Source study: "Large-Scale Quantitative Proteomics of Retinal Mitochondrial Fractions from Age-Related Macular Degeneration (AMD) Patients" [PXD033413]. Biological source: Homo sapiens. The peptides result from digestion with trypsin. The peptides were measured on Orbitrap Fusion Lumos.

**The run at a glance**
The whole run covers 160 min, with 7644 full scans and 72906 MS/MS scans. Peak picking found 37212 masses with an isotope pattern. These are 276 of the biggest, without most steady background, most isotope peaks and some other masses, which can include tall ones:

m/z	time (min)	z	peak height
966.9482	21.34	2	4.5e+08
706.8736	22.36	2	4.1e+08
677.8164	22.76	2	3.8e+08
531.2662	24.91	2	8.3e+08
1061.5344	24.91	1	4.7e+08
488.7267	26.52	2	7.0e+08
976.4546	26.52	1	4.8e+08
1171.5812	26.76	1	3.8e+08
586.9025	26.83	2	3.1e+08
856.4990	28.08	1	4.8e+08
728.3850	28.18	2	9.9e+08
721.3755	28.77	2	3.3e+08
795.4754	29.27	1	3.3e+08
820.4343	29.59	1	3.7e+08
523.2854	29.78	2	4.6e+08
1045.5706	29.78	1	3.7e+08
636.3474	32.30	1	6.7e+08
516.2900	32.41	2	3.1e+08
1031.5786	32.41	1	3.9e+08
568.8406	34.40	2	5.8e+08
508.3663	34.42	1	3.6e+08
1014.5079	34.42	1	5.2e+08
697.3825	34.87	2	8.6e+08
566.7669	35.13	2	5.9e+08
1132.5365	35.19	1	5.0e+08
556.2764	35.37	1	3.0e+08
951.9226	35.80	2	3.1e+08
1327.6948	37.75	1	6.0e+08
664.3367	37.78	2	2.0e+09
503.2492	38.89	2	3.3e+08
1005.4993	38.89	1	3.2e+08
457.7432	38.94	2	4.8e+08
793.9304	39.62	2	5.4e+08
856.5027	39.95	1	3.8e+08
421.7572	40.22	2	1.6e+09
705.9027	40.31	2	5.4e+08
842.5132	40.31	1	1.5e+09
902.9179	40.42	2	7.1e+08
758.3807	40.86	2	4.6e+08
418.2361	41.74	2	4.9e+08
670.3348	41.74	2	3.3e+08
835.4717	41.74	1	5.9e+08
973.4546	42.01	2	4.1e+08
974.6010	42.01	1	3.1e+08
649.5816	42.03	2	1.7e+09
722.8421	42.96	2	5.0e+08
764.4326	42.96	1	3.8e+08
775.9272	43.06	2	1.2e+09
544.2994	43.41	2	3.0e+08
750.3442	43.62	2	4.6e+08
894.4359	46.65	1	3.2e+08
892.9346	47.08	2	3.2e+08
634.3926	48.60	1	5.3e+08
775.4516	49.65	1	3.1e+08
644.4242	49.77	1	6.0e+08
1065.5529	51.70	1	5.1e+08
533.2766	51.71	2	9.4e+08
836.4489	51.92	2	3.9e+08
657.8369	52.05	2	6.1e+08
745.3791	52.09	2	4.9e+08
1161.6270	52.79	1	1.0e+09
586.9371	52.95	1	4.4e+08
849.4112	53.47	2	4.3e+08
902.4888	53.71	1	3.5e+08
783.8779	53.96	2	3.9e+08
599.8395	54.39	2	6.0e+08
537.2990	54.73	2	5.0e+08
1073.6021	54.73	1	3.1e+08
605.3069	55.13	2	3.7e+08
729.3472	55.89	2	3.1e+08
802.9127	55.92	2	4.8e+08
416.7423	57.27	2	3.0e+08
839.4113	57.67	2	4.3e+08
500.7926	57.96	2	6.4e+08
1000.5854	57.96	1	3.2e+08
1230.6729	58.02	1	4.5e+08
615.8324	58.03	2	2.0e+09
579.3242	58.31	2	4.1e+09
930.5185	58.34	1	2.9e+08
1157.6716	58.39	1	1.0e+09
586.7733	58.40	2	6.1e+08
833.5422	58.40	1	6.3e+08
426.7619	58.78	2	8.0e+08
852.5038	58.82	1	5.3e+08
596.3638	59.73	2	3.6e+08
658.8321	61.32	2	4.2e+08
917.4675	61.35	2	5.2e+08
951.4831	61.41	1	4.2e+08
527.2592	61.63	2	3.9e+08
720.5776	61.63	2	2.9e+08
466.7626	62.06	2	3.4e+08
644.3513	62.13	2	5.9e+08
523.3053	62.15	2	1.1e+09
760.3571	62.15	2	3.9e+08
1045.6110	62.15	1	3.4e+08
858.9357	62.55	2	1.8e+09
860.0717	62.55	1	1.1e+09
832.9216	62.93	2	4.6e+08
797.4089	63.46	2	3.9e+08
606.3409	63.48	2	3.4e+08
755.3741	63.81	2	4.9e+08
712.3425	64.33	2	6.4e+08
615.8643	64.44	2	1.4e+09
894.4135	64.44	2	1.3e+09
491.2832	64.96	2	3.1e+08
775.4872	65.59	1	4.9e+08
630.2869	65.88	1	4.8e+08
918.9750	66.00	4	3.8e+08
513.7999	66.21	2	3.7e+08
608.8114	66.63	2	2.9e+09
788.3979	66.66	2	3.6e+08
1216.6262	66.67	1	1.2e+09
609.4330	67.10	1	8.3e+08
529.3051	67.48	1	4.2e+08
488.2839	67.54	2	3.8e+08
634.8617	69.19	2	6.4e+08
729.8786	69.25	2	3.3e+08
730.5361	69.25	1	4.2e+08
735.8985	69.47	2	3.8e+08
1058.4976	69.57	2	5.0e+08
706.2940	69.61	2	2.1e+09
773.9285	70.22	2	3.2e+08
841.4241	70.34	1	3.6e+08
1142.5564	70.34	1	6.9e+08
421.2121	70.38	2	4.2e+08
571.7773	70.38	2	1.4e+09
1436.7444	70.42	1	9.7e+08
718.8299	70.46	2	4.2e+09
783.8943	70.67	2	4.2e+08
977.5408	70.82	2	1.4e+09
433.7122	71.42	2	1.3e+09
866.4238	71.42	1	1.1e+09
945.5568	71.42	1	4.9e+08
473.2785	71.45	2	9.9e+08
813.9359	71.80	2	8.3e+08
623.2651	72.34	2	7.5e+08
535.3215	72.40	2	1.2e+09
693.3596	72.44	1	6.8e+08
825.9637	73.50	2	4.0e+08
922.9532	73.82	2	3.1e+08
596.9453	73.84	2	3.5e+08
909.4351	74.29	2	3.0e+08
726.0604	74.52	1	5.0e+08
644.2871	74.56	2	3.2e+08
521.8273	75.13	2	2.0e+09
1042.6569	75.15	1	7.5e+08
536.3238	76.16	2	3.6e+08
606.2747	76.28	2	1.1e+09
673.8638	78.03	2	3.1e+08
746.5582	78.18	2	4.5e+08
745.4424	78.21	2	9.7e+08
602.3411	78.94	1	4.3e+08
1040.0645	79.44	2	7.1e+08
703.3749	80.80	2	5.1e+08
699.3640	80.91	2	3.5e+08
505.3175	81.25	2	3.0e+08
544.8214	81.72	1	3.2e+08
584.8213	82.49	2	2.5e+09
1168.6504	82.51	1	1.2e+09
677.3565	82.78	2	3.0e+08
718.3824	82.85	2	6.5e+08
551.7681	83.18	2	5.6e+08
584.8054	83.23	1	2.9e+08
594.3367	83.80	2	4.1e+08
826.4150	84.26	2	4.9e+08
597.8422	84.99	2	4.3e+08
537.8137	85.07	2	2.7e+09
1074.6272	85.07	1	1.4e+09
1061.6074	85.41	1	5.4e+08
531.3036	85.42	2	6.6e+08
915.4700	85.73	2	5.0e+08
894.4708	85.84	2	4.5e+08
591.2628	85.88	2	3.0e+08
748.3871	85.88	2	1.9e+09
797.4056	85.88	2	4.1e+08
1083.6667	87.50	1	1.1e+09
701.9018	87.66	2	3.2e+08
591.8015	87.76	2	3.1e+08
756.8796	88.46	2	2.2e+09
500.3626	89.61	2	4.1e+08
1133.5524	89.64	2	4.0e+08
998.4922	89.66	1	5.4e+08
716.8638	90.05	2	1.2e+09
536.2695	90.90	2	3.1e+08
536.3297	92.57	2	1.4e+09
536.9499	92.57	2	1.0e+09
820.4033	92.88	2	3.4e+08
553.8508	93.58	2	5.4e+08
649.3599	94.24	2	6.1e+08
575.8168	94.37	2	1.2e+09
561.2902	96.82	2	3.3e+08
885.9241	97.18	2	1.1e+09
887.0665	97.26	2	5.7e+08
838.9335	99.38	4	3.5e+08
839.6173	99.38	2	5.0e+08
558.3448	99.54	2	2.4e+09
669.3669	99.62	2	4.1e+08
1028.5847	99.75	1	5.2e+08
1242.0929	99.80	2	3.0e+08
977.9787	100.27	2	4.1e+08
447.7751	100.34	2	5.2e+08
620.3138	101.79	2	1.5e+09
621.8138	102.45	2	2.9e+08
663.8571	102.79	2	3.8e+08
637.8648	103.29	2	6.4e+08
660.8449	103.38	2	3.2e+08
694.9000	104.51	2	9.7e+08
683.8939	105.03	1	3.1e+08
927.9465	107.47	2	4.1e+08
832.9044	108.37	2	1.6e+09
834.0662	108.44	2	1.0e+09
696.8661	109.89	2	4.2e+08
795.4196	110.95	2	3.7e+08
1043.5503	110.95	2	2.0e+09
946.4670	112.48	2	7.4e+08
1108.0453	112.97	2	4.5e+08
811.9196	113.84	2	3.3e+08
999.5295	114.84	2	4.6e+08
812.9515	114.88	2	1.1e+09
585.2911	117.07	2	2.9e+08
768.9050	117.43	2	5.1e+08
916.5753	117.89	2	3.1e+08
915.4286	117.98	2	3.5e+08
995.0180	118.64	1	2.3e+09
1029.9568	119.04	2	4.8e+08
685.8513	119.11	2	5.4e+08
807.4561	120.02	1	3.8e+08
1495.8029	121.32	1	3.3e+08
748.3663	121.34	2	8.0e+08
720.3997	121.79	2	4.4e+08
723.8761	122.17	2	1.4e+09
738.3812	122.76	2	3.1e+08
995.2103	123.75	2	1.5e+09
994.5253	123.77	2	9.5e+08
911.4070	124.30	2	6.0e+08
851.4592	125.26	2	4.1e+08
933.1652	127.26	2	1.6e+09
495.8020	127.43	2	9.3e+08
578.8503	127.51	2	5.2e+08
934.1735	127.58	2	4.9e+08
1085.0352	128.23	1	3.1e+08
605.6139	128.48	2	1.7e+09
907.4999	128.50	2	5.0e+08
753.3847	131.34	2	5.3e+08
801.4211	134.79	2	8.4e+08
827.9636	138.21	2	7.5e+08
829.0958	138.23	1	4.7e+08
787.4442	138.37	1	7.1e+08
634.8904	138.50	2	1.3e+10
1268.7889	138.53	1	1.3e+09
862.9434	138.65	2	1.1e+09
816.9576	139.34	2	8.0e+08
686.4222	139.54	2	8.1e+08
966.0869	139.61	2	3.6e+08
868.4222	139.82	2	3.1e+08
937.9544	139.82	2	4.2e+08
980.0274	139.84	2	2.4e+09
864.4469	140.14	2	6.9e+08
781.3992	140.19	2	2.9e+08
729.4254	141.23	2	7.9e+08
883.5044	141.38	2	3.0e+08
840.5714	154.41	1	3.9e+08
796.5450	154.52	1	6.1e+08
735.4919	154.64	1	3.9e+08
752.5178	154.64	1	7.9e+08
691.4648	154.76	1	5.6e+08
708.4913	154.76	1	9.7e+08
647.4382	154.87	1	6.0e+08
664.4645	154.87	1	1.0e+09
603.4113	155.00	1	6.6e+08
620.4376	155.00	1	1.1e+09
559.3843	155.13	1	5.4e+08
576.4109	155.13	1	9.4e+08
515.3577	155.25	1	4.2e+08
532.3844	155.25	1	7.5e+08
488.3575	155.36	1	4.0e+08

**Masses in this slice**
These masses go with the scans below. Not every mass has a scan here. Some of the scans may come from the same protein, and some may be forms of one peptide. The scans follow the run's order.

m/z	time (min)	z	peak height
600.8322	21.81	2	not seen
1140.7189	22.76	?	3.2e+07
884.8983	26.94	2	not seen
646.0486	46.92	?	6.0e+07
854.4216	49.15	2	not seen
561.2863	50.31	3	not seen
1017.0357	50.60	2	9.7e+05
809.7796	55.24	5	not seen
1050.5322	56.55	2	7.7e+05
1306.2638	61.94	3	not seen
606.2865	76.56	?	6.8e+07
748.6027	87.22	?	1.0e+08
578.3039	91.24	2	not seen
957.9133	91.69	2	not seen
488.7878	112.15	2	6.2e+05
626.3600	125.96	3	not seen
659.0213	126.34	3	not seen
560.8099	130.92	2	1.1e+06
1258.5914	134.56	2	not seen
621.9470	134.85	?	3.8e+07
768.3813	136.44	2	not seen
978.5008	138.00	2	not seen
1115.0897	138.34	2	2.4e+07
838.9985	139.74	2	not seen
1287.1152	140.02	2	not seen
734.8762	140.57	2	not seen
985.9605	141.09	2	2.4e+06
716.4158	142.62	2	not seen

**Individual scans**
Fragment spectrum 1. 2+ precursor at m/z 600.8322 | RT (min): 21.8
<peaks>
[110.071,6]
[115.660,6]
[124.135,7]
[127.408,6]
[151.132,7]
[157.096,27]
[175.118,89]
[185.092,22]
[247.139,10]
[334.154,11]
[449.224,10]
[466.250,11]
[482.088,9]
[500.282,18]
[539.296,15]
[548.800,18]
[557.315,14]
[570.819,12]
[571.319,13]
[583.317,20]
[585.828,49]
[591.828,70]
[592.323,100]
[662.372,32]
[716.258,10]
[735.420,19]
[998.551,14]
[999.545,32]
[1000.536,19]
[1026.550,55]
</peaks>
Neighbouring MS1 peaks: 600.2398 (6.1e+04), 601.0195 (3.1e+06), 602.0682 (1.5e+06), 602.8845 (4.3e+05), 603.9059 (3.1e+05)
Marked peaks:
y1 +R: 175.118
y4 +PGH: 466.250
y6 +PV: 662.372
y10++: 557.315
b2 +SP: 185.092
b5 +PTR: 539.296
b7 +PV: 735.420
b10 +PGH: 1026.550
y4-NH3: 449.224
y9-H2O: 998.551
y9-NH3: 999.545
y9-NH3++: 500.282
y10-NH3++: 548.800
a2: 157.096
precursor-H2O++: 591.828
precursor-NH3++: 592.323
H immonium: 110.071
Call: SPPTRPVPGHR (prob. 0.99)

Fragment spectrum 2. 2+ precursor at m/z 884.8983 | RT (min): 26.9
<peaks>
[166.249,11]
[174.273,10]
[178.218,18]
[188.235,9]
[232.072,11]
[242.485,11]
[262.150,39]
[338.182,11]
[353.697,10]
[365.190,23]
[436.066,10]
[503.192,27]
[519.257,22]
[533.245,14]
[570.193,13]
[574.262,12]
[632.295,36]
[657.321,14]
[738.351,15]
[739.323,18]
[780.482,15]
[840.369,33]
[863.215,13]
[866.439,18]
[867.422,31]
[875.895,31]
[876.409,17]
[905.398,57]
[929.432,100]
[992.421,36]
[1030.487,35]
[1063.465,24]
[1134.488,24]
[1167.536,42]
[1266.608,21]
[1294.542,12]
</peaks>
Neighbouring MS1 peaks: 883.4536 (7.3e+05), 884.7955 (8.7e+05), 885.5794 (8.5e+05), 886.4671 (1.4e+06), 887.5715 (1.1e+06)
Marked peaks:
y2 +SR: 262.150
y6: 632.295
y9 +PAE: 929.432
y10 +T: 1030.487
y11 +H: 1167.536
y12 +V: 1266.608
b2 +AC(+57.02): 232.072
b5 +DGV: 503.192
b7 +VH: 739.323
b8 +T: 840.369
precursor-H2O++: 875.895
internal-VHT: 338.182
Call: AC(+57.02)DGVVHTPAEPTGDSR (prob. 0.90)

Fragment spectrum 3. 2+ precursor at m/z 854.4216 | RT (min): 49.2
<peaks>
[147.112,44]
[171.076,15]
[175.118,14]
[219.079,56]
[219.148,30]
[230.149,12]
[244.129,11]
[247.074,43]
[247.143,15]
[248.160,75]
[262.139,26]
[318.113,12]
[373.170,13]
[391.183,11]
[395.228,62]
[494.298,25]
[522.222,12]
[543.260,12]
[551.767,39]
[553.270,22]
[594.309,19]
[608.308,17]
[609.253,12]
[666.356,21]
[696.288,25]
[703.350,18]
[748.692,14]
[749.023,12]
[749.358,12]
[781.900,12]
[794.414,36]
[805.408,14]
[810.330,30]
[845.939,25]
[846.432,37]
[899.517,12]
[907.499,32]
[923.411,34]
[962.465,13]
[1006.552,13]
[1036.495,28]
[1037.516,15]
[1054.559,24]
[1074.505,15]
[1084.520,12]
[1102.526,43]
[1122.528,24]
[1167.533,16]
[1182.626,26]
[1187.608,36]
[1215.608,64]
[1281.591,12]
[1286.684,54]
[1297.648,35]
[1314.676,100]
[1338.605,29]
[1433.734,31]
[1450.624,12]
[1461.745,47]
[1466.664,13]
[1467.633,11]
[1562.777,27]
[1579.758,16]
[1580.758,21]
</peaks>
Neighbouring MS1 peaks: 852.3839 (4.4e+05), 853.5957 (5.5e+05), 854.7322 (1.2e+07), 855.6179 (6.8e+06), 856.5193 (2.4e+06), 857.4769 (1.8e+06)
Marked peaks:
y1 +K: 147.112
y2 +D: 262.139
y3 +E: 391.183
y4 +M: 522.222
y5 +S: 609.253
y6 +S: 696.288
y7 +N: 810.330
y8 +L: 923.411
y9 +L: 1036.495
y10 +M: 1167.533
y11 +N: 1281.591
y12 +G: 1338.605
y13 +Q: 1466.664
y14 +L: 1579.758
y2-H2O: 244.129
y3-H2O: 373.170
y14 isotope: 1580.758
Call: KLQGNMLLNSSMEDK (prob. 0.99)
Apparently also in the isolation window: VFEGNRPTNSIVFTK (2+, m/z 854.95): b2 247.143, y2 248.160, y3 395.228, y4 494.298, b6 703.350, y9 1006.552, b10 1102.526, b11 1215.608, b12 1314.676, b13 1461.745

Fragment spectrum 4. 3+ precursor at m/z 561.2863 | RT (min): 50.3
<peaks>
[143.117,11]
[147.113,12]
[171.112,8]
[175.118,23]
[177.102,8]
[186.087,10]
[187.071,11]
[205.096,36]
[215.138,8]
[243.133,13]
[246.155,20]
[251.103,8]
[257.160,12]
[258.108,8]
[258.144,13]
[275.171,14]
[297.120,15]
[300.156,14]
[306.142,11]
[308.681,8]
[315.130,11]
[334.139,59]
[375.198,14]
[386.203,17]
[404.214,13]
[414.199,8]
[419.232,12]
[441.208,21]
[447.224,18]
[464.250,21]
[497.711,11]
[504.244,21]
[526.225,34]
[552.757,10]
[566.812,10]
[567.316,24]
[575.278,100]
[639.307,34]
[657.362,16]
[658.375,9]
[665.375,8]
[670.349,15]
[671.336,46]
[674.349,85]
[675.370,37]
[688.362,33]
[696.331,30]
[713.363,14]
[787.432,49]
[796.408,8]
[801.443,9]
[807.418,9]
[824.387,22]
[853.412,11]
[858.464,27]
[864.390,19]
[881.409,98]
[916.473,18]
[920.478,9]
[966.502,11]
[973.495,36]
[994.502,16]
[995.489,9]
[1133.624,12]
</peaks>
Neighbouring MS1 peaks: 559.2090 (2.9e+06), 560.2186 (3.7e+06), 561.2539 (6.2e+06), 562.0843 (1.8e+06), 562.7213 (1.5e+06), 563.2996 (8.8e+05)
Marked peaks:
y1 +K: 147.113
y2 +Q: 275.171
y3 +E: 404.214
y6 +QGV: 688.362
y7 +L: 801.443
y8 +G: 858.464
b4: 526.225
b5 +L: 639.307
b6 +G: 696.331
b7 +Q: 824.387
b8 +G: 881.409
b8++: 441.208
b9 +L: 994.502
y2-H2O: 257.160
y2-NH3: 258.144
y3-H2O: 386.203
y6-H2O: 670.349
y6-NH3: 671.336
b8-NH3: 864.390
a8: 853.412
a9: 966.502
internal-ELG: 300.156
internal-QGVE: 414.199
Call: (-17.03)-QREELGQGLQGVEQK (prob. 0.99)

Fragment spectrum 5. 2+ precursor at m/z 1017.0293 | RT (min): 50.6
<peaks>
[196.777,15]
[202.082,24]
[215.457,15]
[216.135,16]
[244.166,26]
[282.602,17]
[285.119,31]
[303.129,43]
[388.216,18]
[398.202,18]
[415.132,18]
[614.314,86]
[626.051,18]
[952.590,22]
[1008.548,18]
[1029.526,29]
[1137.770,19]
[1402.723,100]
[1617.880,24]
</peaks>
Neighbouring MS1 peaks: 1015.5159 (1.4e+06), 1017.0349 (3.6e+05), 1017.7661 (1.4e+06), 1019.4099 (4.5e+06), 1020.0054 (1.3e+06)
Marked peaks:
y2 +PK: 244.166
y6: 614.314
y10: 1029.526
y13 +PYI: 1402.723
b2 +SN: 202.082
b3 +T: 303.129
b3-H2O: 285.119
b4-H2O: 398.202
internal-SK: 216.135
Call: SNTISKPYISNTLPSDAPK (prob. 0.90)

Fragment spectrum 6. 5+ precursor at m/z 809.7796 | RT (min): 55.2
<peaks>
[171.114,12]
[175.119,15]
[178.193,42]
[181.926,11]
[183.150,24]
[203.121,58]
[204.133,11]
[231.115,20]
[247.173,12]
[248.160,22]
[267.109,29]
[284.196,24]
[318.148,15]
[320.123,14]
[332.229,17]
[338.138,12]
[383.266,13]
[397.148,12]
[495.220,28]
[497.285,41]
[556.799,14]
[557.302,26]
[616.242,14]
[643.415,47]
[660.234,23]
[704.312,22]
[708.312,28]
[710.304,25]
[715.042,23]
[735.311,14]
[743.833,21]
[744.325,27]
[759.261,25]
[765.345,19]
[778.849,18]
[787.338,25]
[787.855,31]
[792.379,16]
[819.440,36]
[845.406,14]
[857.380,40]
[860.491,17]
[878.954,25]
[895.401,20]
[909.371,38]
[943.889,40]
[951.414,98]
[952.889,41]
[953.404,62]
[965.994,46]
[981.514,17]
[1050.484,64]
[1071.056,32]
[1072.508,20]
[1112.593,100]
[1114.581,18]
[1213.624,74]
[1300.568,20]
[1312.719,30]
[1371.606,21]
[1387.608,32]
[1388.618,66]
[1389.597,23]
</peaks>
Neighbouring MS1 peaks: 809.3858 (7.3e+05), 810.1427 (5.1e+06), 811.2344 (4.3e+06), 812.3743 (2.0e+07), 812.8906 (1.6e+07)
Marked peaks:
y3 +GKK: 332.229
y6 +PTL: 643.415
y10: 1112.593
y10++: 556.799
y11 +T: 1213.624
y12 +V: 1312.719
y17++: 878.954
y19++ +SS: 965.994
y21++ +PL: 1071.056
y22++ +S: 1114.581
b2 +HE: 267.109
b4 +EV: 495.220
b6 +SQ: 710.304
b7 +F: 857.380
b11: 1300.568
b12++ +D: 708.312
b13++ +A: 743.833
b14++ +S: 787.338
b16++ +ED: 909.371
b17++ +S: 952.889
b13-NH3++: 735.311
b17-H2O++: 943.889
internal-AV: 171.114
Call: HEEVSQFKEEGDASEDSPLSSASSQAVTPDEQPTLGKK (prob. 0.90)

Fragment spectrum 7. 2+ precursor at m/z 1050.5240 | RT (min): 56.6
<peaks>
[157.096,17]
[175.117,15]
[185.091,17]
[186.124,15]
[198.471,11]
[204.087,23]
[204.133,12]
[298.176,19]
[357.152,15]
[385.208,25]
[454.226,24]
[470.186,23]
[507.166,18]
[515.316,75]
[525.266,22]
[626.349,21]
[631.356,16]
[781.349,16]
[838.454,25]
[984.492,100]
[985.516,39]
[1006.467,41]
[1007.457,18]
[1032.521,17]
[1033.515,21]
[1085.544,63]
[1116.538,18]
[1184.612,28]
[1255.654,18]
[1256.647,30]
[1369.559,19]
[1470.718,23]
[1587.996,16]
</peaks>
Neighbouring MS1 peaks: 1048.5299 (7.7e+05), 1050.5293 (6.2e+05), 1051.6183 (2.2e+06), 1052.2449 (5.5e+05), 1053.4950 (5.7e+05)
Marked peaks:
y2 +GK: 204.133
y5 +PTL: 515.316
y9: 984.492
y10 +T: 1085.544
y11 +V: 1184.612
y12 +A: 1255.654
y14 +SQ: 1470.718
b2 +SP: 185.091
b3 +L: 298.176
b4 +S: 385.208
b12: 1116.538
y2-H2O: 186.124
y6-NH3: 626.349
b5-H2O: 454.226
b6-H2O: 525.266
a2: 157.096
internal-PDEQ: 470.186
Call: SPLSSASSQAVTPDEQPTLGK (prob. 0.99)

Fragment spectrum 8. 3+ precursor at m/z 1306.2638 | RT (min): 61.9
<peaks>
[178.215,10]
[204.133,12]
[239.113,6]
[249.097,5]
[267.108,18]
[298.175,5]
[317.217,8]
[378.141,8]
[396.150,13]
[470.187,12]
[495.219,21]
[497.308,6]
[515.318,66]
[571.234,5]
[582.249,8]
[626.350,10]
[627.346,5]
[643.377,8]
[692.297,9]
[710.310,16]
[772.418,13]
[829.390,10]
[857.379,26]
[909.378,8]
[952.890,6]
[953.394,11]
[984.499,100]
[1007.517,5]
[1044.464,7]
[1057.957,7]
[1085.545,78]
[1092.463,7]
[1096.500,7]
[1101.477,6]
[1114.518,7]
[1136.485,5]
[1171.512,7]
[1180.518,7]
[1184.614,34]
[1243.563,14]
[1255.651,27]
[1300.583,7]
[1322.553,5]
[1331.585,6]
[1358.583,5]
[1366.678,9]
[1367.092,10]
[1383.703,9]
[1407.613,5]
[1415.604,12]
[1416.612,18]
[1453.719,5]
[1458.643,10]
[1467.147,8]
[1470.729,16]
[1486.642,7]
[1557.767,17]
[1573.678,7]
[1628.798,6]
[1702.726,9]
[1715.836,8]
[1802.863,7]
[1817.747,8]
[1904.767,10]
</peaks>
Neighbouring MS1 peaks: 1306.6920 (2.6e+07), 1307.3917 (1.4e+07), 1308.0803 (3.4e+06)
Against scan 6, this peptide measures about 128.09 Da lighter. Recurring here: that scan's b2, b4, b6, b7, b11, b16++ and b17++. Moved by the same mass: that scan's y3 to 204.133 (y2 here), y6 to 515.318 (y5 here), y10 to 984.499 (y9 here), y11 to 1085.545 (y10 here), y12 to 1184.614 (y11 here).
Marked peaks:
y2 +GK: 204.133
y3 +L: 317.217
y5 +PT: 515.318
y6 +Q: 643.377
y7 +E: 772.418
y9 +PD: 984.499
y10 +T: 1085.545
y11 +V: 1184.614
y12 +A: 1255.651
y13 +Q: 1383.703
y14 +S: 1470.729
y15 +S: 1557.767
y16 +A: 1628.798
y17 +S: 1715.836
y18 +S: 1802.863
b2 +HE: 267.108
b3 +E: 396.150
b4 +V: 495.219
b5 +S: 582.249
b6 +Q: 710.310
b7 +F: 857.379
b9 +KE: 1114.518
b10 +E: 1243.563
b11 +G: 1300.583
b12 +D: 1415.604
b13 +A: 1486.642
b14 +S: 1573.678
b15 +E: 1702.726
b16 +D: 1817.747
b16++: 909.378
b17 +S: 1904.767
b17++: 952.890
b19++ +PL: 1057.957
b20++ +S: 1101.477
b22++ +SA: 1180.518
b25++ +SSQ: 1331.585
b26++ +A: 1367.092
b27++ +V: 1416.612
b28++ +T: 1467.147
y5-H2O: 497.308
y6-NH3: 626.350
y13-NH3: 1366.678
y14-NH3: 1453.719
b2-H2O: 249.097
b3-H2O: 378.141
b6-H2O: 692.297
b9-H2O: 1096.500
b20-H2O++: 1092.463
b21-NH3++: 1136.485
b22-H2O++: 1171.512
b25-H2O++: 1322.553
b26-NH3++: 1358.583
b27-H2O++: 1407.613
b28-NH3++: 1458.643
a2: 239.113
internal-SPL: 298.175
internal-PDEQ: 470.187
b17++ isotope: 953.394
Call: HEEVSQFKEEGDASEDSPLSSASSQAVTPDEQPTLGK (prob. 0.99)

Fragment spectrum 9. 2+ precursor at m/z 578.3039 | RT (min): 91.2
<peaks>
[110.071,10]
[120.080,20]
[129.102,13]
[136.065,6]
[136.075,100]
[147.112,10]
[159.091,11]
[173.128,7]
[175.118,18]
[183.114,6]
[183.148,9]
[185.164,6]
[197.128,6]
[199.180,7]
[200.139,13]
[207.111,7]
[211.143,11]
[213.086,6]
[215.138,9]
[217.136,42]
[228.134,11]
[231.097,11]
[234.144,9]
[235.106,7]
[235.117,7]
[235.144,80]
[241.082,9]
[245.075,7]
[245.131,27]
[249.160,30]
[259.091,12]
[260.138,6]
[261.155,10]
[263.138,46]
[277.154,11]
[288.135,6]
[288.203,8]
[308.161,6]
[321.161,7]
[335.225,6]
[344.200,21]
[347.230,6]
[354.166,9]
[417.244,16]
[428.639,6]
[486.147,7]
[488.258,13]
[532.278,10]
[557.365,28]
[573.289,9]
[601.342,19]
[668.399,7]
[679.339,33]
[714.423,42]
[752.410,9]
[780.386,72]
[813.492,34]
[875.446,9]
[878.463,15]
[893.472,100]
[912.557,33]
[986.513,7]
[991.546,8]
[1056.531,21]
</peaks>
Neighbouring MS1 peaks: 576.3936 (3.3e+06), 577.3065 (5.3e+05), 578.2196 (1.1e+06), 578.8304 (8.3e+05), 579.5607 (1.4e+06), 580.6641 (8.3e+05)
Marked peaks:
y1 +R: 175.118
y2 +L: 288.203
y3 +E: 417.244
y4 +D: 532.278
y5 +F: 679.339
y6 +T: 780.386
y7 +L: 893.472
y8 +Y: 1056.531
b2 +VY: 263.138
b2-H2O: 245.131
a2: 235.144
internal-LT-H2O: 197.128
internal-LT: 215.138
internal-DE: 245.075
internal-YL-CO: 249.160
internal-YL: 277.154
F immonium: 120.080
Y immonium: 136.075
Call: VYLTFDELR (prob. 0.99)

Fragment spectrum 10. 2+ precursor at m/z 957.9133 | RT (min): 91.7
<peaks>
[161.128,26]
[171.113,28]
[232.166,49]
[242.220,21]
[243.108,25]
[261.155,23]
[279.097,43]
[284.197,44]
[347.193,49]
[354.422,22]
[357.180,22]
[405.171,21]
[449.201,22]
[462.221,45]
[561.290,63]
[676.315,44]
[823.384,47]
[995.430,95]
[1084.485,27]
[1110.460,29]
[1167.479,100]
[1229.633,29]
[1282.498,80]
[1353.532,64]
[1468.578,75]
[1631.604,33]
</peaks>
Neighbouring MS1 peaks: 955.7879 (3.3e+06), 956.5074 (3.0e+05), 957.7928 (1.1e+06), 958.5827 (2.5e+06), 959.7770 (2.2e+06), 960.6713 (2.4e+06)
Marked peaks: -
Call: no reliable match

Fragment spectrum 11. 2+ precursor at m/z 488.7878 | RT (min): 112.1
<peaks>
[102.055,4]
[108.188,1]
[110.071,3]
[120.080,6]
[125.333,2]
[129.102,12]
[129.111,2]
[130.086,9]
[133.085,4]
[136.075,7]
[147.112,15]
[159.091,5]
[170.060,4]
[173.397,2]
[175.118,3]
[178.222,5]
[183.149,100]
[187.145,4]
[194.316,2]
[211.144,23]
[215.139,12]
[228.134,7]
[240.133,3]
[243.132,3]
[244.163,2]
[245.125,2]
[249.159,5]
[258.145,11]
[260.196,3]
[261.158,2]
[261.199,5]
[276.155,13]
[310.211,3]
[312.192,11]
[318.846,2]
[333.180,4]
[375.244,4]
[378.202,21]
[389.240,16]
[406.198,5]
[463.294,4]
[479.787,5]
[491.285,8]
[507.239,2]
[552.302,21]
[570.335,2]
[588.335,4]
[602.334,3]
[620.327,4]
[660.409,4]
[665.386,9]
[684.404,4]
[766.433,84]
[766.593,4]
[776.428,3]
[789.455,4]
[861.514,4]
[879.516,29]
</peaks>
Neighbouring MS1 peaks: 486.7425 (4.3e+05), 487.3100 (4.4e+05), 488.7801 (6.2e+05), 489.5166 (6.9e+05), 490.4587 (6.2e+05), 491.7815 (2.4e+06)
Marked peaks:
y1 +K: 147.112
y2 +E: 276.155
y3 +L: 389.240
y4 +Y: 552.302
y5 +L: 665.386
y6 +T: 766.433
y7 +I: 879.516
b2 +PI: 211.144
b3 +T: 312.192
b5 +LY: 588.335
y1-H2O: 129.102
y1-NH3: 130.086
y2-H2O: 258.145
y7-H2O: 861.514
a2: 183.149
precursor-H2O++: 479.787
internal-IT-CO: 187.145
internal-IT: 215.139
internal-LE: 243.132
internal-TLY: 378.202
internal-YLE: 406.198
internal-ITLY: 491.285
E immonium: 102.055
Y immonium: 136.075
Call: PITLYLEK (prob. 0.99)

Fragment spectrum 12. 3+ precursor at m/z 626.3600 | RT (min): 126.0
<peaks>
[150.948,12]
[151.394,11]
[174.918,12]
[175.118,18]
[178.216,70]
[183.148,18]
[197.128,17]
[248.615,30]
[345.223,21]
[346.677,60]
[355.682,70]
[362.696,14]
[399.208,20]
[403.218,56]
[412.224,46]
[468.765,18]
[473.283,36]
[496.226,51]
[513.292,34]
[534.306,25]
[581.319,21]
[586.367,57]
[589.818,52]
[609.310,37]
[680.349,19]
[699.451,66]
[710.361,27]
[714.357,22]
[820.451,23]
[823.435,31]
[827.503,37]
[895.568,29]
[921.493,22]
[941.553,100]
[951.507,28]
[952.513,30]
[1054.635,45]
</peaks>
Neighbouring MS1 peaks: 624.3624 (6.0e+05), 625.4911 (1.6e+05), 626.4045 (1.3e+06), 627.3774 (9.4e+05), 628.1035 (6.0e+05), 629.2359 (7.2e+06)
Marked peaks:
y1 +R: 175.118
y3 +GL: 345.223
y4 +Q: 473.283
y5 +L: 586.367
y6 +L: 699.451
y7 +Q: 827.503
y8 +N: 941.553
y9 +L: 1054.635
b4: 496.226
b4++: 248.615
b5 +L: 609.310
b6 +T: 710.361
b6++: 355.682
b7 +L: 823.435
b7++: 412.224
b8++ +L: 468.765
b10++ +NQ: 589.818
b6-H2O++: 346.677
b7-H2O++: 403.218
Call: RDSHLTLLNQLLQGLR (prob. 0.99)

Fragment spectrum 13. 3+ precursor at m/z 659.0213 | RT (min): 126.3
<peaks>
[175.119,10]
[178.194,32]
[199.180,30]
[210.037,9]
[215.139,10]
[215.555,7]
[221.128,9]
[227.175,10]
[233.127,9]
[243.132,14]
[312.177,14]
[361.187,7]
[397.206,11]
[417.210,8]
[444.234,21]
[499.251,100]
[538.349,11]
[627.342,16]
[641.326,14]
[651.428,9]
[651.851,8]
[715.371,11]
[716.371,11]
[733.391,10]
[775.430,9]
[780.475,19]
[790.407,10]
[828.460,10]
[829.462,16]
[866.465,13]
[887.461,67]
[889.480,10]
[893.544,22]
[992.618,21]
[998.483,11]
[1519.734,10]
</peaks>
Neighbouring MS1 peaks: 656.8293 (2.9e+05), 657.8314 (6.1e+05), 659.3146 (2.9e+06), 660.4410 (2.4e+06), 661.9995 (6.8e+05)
Marked peaks:
y5: 499.251
y6 +K: 627.342
y7 +Y: 790.407
y8 +P: 887.461
y8++: 444.234
b7: 733.391
b7-H2O: 715.371
b8-H2O: 828.460
internal-LE-CO: 215.139
internal-LE: 243.132
Call: VNTFSALLLEPYKPPSAQ (prob. 0.90)
Apparently also in the isolation window: LLQAGEENQVLELLIHR (3+, m/z 659.04): y1 175.119, b2 227.175, y2 312.177, y4 538.349, y5 651.428, y6 780.475, y8 992.618

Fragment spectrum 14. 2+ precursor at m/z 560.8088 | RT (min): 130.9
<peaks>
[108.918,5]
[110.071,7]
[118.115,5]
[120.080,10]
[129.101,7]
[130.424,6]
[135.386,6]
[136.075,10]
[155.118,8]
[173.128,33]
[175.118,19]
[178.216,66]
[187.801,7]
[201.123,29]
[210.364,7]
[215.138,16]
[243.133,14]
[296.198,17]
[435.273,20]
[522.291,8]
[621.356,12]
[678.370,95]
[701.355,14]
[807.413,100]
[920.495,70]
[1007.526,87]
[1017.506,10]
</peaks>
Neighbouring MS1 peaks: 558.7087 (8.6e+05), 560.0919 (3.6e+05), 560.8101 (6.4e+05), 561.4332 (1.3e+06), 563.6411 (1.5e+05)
Marked peaks:
y1 +R: 175.118
y3 +FL: 435.273
y5 +GW: 678.370
y6 +E: 807.413
y7 +L: 920.495
y8 +S: 1007.526
b2 +LS: 201.123
b3-H2O: 296.198
a2: 173.128
internal-LE-CO: 215.138
internal-LE: 243.133
F immonium: 120.080
Call: LSLEGWFLR (prob. 0.99)

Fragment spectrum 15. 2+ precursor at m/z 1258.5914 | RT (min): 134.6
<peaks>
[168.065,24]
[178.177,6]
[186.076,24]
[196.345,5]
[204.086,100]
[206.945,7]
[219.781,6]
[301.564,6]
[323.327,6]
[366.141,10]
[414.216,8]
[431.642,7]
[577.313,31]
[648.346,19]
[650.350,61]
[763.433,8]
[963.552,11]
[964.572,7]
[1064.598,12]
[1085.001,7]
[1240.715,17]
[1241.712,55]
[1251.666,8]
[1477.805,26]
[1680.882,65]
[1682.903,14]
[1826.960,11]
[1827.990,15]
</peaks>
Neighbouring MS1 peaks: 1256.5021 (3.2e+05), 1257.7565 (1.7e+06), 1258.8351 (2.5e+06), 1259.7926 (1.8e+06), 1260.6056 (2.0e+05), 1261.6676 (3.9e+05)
Marked peaks:
y6: 650.350
y7 +L: 763.433
y9 +SL: 963.552
y10 +T: 1064.598
b3 +LNW: 414.216
HexNAc-2H2O: 168.065
HexNAc-H2O: 186.076
HexNAc: 204.086
HexHexNAc: 366.141
Y0: 1477.805
Y1: 1680.882
Call: LN(+1038.38)WTSLLPASFTK (prob. 0.90)

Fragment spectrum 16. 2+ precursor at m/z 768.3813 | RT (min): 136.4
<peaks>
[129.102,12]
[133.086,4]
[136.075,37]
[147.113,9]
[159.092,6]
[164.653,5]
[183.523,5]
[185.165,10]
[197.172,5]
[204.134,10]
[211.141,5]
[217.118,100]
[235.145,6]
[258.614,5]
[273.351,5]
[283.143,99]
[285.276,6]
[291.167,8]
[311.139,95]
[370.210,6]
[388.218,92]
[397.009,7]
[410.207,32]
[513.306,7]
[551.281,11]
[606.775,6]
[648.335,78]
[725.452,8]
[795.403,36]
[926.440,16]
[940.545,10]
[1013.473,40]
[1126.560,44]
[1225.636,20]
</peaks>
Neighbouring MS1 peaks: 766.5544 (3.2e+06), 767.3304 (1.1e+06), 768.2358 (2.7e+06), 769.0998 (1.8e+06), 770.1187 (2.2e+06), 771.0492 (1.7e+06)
Marked peaks:
y1 +K: 147.113
y2 +G: 204.134
y3 +S: 291.167
y4 +P: 388.218
y5 +Y: 551.281
y6 +P: 648.335
y7 +F: 795.403
y8 +M: 926.440
y9 +S: 1013.473
y10 +L: 1126.560
y11 +V: 1225.636
b2 +FY: 311.139
b3 +V: 410.207
y1-H2O: 129.102
y4-H2O: 370.210
a2: 283.143
Y immonium: 136.075
Call: FYVLSMFPYPSGK (prob. 0.99)

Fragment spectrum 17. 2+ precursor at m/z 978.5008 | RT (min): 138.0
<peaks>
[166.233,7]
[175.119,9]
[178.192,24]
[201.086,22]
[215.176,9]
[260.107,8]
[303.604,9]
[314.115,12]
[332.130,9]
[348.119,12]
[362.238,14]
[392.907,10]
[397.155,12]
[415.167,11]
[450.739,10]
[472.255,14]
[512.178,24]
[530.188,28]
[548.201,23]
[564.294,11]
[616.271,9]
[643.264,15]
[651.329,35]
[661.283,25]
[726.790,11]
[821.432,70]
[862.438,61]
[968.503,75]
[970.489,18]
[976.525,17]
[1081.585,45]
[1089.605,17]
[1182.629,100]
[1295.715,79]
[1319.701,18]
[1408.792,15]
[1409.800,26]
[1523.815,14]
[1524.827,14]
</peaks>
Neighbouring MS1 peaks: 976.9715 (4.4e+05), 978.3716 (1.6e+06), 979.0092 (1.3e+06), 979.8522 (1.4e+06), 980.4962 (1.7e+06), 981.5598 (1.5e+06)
Marked peaks:
y3 +SKK: 362.238
y5 +SN(+0.98): 564.294
y6 +S: 651.329
y8 +GL: 821.432
y9 +F: 968.503
y10 +L: 1081.585
y11 +T: 1182.629
y12 +I: 1295.715
y13 +I: 1408.792
y14 +D: 1523.815
b2 +EA: 201.086
b3 +M: 332.130
b5 +TD: 548.201
b6 +I: 661.283
b3-H2O: 314.115
b4-H2O: 415.167
b5-H2O: 530.188
b9-H2O: 970.489
internal-MTD: 348.119
y14 isotope: 1524.827
Call: EAMTDIITLFGLSSN(+0.98)SKK (prob. 0.98)

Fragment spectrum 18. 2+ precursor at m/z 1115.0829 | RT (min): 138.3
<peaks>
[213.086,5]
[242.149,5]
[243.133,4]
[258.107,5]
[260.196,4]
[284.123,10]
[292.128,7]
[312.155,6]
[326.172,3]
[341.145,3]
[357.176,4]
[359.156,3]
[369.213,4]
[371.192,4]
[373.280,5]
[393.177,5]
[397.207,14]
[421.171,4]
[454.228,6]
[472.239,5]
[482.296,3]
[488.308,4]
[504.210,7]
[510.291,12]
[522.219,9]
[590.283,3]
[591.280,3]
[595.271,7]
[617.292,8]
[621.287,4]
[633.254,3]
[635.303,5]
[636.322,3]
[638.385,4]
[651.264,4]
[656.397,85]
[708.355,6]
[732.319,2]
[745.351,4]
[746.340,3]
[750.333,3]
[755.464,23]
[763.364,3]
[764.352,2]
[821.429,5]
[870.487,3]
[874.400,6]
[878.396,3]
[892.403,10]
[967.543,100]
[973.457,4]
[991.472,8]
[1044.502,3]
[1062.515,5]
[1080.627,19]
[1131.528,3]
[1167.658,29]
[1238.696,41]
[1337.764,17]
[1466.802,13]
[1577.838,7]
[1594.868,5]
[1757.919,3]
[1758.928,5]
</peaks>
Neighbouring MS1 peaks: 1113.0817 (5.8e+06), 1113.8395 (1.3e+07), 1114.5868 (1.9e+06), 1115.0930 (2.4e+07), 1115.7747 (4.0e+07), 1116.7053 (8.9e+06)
Marked peaks:
y2 +LK: 260.196
y3 +L: 373.280
y4 +D: 488.308
y6 +PA: 656.397
y7 +V: 755.464
y8 +D: 870.487
y9 +P: 967.543
y10 +L: 1080.627
y11 +S: 1167.658
y12 +A: 1238.696
y13 +V: 1337.764
y14 +E: 1466.802
y15 +Q: 1594.868
y16 +Y: 1757.919
b3 +GAI: 242.149
b4 +E: 371.192
b5 +T: 472.239
b6 +Y: 635.303
b7 +Q: 763.364
b8 +E: 892.403
b9 +V: 991.472
b10 +A: 1062.515
y6-H2O: 638.385
y15-NH3: 1577.838
b5-H2O: 454.228
b6-H2O: 617.292
b7-H2O: 745.351
b7-NH3: 746.340
b8-H2O: 874.400
b9-H2O: 973.457
b10-H2O: 1044.502
b11-H2O: 1131.528
internal-PD: 213.086
internal-IE: 243.133
internal-QE: 258.107
internal-PAD: 284.123
internal-YQ: 292.128
internal-PDV: 312.155
internal-LPD: 326.172
internal-QEV: 357.176
internal-ASLP: 369.213
internal-TYQ: 393.177
internal-PADL: 397.207
internal-YQE: 421.171
internal-PADLL: 510.291
internal-ETYQ: 522.219
internal-PDVPAD: 595.271
y16 isotope: 1758.928
Call: GAIETYQEVASLPDVPADLLK (prob. 0.99)

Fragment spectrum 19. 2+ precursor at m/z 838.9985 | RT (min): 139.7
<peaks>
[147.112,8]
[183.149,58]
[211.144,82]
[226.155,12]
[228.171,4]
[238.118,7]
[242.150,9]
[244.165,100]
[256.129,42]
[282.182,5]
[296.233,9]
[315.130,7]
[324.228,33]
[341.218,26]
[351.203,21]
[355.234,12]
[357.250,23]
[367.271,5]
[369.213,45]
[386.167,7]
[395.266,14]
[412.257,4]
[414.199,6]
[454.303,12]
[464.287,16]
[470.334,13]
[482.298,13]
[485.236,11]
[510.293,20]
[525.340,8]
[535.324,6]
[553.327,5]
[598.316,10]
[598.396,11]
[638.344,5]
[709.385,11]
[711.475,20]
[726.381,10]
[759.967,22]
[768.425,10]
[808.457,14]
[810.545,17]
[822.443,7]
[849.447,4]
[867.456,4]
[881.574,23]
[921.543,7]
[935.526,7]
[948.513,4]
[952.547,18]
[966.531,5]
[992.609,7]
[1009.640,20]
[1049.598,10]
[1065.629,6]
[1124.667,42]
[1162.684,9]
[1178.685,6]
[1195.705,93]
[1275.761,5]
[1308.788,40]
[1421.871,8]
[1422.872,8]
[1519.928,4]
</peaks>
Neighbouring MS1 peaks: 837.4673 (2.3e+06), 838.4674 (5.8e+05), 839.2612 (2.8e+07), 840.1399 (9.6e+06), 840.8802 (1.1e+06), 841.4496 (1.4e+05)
Marked peaks:
y1 +K: 147.112
y2 +P: 244.165
y3 +L: 357.250
y4 +L: 470.334
y5 +Q: 598.396
y6 +L: 711.475
y7 +V: 810.545
y8 +A: 881.574
y9 +Q: 1009.640
y10 +D: 1124.667
y11 +A: 1195.705
y12 +I: 1308.788
y13 +L: 1421.871
y14++ +P: 759.967
b3 +SAP: 256.129
b4 +L: 369.213
b5 +I: 482.298
b9: 867.456
b10 +V: 966.531
y2-H2O: 226.155
y9-NH3: 992.609
y11-NH3: 1178.685
b3-H2O: 238.118
b4-H2O: 351.203
b5-H2O: 464.287
b6-H2O: 535.324
b9-H2O: 849.447
b10-H2O: 948.513
a4: 341.218
a5: 454.303
internal-PL-CO: 183.149
internal-PL: 211.144
internal-LQ: 242.150
internal-APL: 282.182
internal-ADQ: 315.130
internal-PLI: 324.228
internal-LQL: 355.234
internal-ADQA: 386.167
internal-APLI: 395.266
internal-QAVL: 412.257
internal-DQAV: 414.199
internal-PLIAD: 510.293
y13 isotope: 1422.872
Call: SAPLIADQAVLQLLPK (prob. 0.99)

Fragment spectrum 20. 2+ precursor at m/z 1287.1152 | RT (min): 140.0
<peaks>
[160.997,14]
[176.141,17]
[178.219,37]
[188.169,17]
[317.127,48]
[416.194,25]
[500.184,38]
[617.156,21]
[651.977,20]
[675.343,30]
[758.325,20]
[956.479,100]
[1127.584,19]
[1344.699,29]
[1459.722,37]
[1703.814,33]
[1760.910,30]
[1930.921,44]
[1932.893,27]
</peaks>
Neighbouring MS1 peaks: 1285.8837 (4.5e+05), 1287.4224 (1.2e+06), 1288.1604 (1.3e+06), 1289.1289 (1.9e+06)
Marked peaks:
y9: 956.479
y13: 1344.699
y14 +D: 1459.722
y18: 1930.921
b3 +GMQ: 317.127
b4 +V: 416.194
Call: GMQVINPMGWDAFGLPAENAAVER (prob. 0.90)

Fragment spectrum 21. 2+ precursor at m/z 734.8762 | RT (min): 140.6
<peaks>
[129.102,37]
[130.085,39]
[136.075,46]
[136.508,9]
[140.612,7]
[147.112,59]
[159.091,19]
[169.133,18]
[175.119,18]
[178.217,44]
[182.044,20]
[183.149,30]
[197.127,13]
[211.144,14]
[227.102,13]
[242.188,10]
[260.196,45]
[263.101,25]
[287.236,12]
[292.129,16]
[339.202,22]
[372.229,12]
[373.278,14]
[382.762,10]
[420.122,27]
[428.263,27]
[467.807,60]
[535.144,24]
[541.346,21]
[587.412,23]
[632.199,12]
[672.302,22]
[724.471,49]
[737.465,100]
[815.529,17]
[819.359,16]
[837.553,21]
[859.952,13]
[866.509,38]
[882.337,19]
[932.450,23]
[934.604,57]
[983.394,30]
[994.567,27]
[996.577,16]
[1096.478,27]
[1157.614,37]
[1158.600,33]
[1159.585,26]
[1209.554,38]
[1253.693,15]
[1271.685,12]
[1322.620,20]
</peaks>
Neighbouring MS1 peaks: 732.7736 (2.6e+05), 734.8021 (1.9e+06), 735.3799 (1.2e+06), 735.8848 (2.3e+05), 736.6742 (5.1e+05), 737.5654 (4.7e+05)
Marked peaks:
y1 +K: 147.112
y2 +L: 260.196
y3 +L: 373.278
y5 +TL: 587.412
y6 +H: 724.471
y7 +L: 837.553
y8 +P: 934.604
y8++: 467.807
b3 +C(+39.99)EF: 420.122
b4 +D: 535.144
b5 +P: 632.199
b7 +LH: 882.337
b8 +T: 983.394
b9 +L: 1096.478
b10 +L: 1209.554
b11 +L: 1322.620
y1-H2O: 129.102
y1-NH3: 130.085
internal-PL-CO: 183.149
internal-PL: 211.144
internal-FD: 263.101
Call: C(+39.99)EFDPLHTLLLK (prob. 0.70)

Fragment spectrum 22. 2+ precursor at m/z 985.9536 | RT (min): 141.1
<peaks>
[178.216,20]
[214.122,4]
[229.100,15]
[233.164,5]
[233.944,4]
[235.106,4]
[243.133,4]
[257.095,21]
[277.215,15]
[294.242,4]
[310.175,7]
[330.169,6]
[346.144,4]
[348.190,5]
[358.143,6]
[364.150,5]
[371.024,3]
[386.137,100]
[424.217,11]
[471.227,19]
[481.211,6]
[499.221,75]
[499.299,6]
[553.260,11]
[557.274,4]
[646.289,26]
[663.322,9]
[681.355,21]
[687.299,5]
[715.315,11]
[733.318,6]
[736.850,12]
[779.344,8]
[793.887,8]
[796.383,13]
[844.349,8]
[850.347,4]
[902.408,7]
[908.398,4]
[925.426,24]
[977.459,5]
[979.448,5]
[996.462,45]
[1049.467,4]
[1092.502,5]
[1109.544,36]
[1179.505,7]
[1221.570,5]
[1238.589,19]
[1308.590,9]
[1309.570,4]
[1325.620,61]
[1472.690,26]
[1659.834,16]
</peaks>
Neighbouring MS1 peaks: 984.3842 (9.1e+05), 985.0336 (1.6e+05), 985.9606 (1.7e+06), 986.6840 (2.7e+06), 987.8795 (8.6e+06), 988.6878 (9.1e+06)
Marked peaks:
y2 +YK: 310.175
y3 +N: 424.217
y4 +E: 553.260
y5 +K: 681.355
y6 +D: 796.383
y7 +E: 925.426
y8 +A: 996.462
y9 +L: 1109.544
y10 +E: 1238.589
y11 +S: 1325.620
y12 +F: 1472.690
y12++: 736.850
b2 +C(+39.99)L: 257.095
b3 +E: 386.137
b4 +L: 499.221
b5 +F: 646.289
b6 +S: 733.318
y7-NH3: 908.398
y10-NH3: 1221.570
y11-NH3: 1308.590
b4-H2O: 481.211
b6-H2O: 715.315
b7-H2O: 844.349
a2: 229.100
a3: 358.143
a4: 471.227
internal-FS: 235.106
internal-LE: 243.133
internal-LFS: 348.190
internal-FSE: 364.150
Call: C(+39.99)LELFSELAEDKENYK (prob. 0.75)

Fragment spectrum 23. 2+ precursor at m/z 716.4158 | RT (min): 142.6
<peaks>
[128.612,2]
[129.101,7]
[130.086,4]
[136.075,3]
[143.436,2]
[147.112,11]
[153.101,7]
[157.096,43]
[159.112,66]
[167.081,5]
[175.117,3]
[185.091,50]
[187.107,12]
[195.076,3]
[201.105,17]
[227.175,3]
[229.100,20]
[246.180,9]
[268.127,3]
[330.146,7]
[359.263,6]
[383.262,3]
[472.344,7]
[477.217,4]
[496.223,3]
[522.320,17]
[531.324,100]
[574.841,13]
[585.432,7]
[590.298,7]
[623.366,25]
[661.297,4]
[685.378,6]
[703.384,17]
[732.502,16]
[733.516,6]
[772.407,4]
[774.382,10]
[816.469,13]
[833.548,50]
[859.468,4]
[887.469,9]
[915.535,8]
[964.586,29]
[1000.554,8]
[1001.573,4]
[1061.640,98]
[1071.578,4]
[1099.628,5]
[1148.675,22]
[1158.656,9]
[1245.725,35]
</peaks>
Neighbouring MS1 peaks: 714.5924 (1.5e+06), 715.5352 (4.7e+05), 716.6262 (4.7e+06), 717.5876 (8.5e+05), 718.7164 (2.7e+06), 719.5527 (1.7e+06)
Marked peaks:
y1 +K: 147.112
y2 +V: 246.180
y3 +L: 359.263
y4 +L: 472.344
y5 +L: 585.432
y6 +F: 732.502
y7 +T: 833.548
y8 +M: 964.586
y9 +P: 1061.640
y9++: 531.324
y10 +S: 1148.675
y10++: 574.841
y11 +P: 1245.725
y11++: 623.366
b2 +SV: 187.107
y1-H2O: 129.101
y1-NH3: 130.086
y9-H2O++: 522.320
a2: 159.112
internal-PS-CO: 157.096
internal-PS-H2O: 167.081
internal-PS: 185.091
internal-PM-CO: 201.105
internal-LL: 227.175
internal-PM: 229.100
internal-PMT: 330.146
internal-PMTF: 477.217
internal-PMTFL: 590.298
internal-PSPMTF: 661.297
internal-PMTFLL: 703.384
Call: SVPSPMTFLLLVK (prob. 0.99)

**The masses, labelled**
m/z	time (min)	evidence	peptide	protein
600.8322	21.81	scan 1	SPPTRPVPGHR	SPRY1
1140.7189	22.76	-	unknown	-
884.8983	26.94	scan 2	AC(+57.02)DGVVHTPAEPTGDSR	C2orf72
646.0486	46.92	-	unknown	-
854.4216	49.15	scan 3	KLQGNMLLNSSMEDK	ERMN
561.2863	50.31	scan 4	(-17.03)-QREELGQGLQGVEQK	CKAP4
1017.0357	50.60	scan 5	SNTISKPYISNTLPSDAPK	COBLL1
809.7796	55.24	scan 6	HEEVSQFKEEGDASEDSPLSSASSQAVTPDEQPTLGKK	ERMN
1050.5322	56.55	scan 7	SPLSSASSQAVTPDEQPTLGK	ERMN
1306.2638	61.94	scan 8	HEEVSQFKEEGDASEDSPLSSASSQAVTPDEQPTLGK	ERMN
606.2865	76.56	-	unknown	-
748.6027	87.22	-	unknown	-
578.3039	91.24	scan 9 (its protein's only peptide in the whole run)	VYLTFDELR	SEMA3C (rests on one peptide)
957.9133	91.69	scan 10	unknown	-
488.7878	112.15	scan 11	PITLYLEK	HSP90AB1 (or a close relative)
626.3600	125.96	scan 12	RDSHLTLLNQLLQGLR	MRPL17
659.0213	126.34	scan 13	VNTFSALLLEPYKPPSAQ	GET3
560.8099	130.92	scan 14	LSLEGWFLR	LPAR2
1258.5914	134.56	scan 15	LN(+1038.38)WTSLLPASFTK	NCEH1
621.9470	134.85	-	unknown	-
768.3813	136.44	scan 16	FYVLSMFPYPSGK	LARS2
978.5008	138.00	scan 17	EAMTDIITLFGLSSN(+0.98)SKK	CPT1A
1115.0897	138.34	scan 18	GAIETYQEVASLPDVPADLLK	ASPH
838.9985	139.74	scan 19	SAPLIADQAVLQLLPK	NCEH1
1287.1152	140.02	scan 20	GMQVINPMGWDAFGLPAENAAVER	LARS2
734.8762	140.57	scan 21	C(+39.99)EFDPLHTLLLK (uncertain)	COBLL1, if the peptide is right
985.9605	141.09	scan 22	C(+39.99)LELFSELAEDKENYK (uncertain)	HSP90AB1, if the peptide is right
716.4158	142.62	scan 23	SVPSPMTFLLLVK	CDHR5

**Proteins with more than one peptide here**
- Scans 3, 6, 7 and 8: 4 peptides of Ermin (ERMN, Q8TAM6). These scans cover residues 63-77 and 210-247 of its 284 residues.
- Scans 15 and 19: 2 peptides of Neutral cholesterol ester hydrolase 1 (NCEH1, Q6PIU2). These scans cover residues 286-298 and 324-339 of its 408 residues.
- Scans 16 and 20: 2 peptides of Leucine--tRNA ligase, mitochondrial (LARS2, Q15031). These scans cover residues 84-96 and 119-142 of its 903 residues.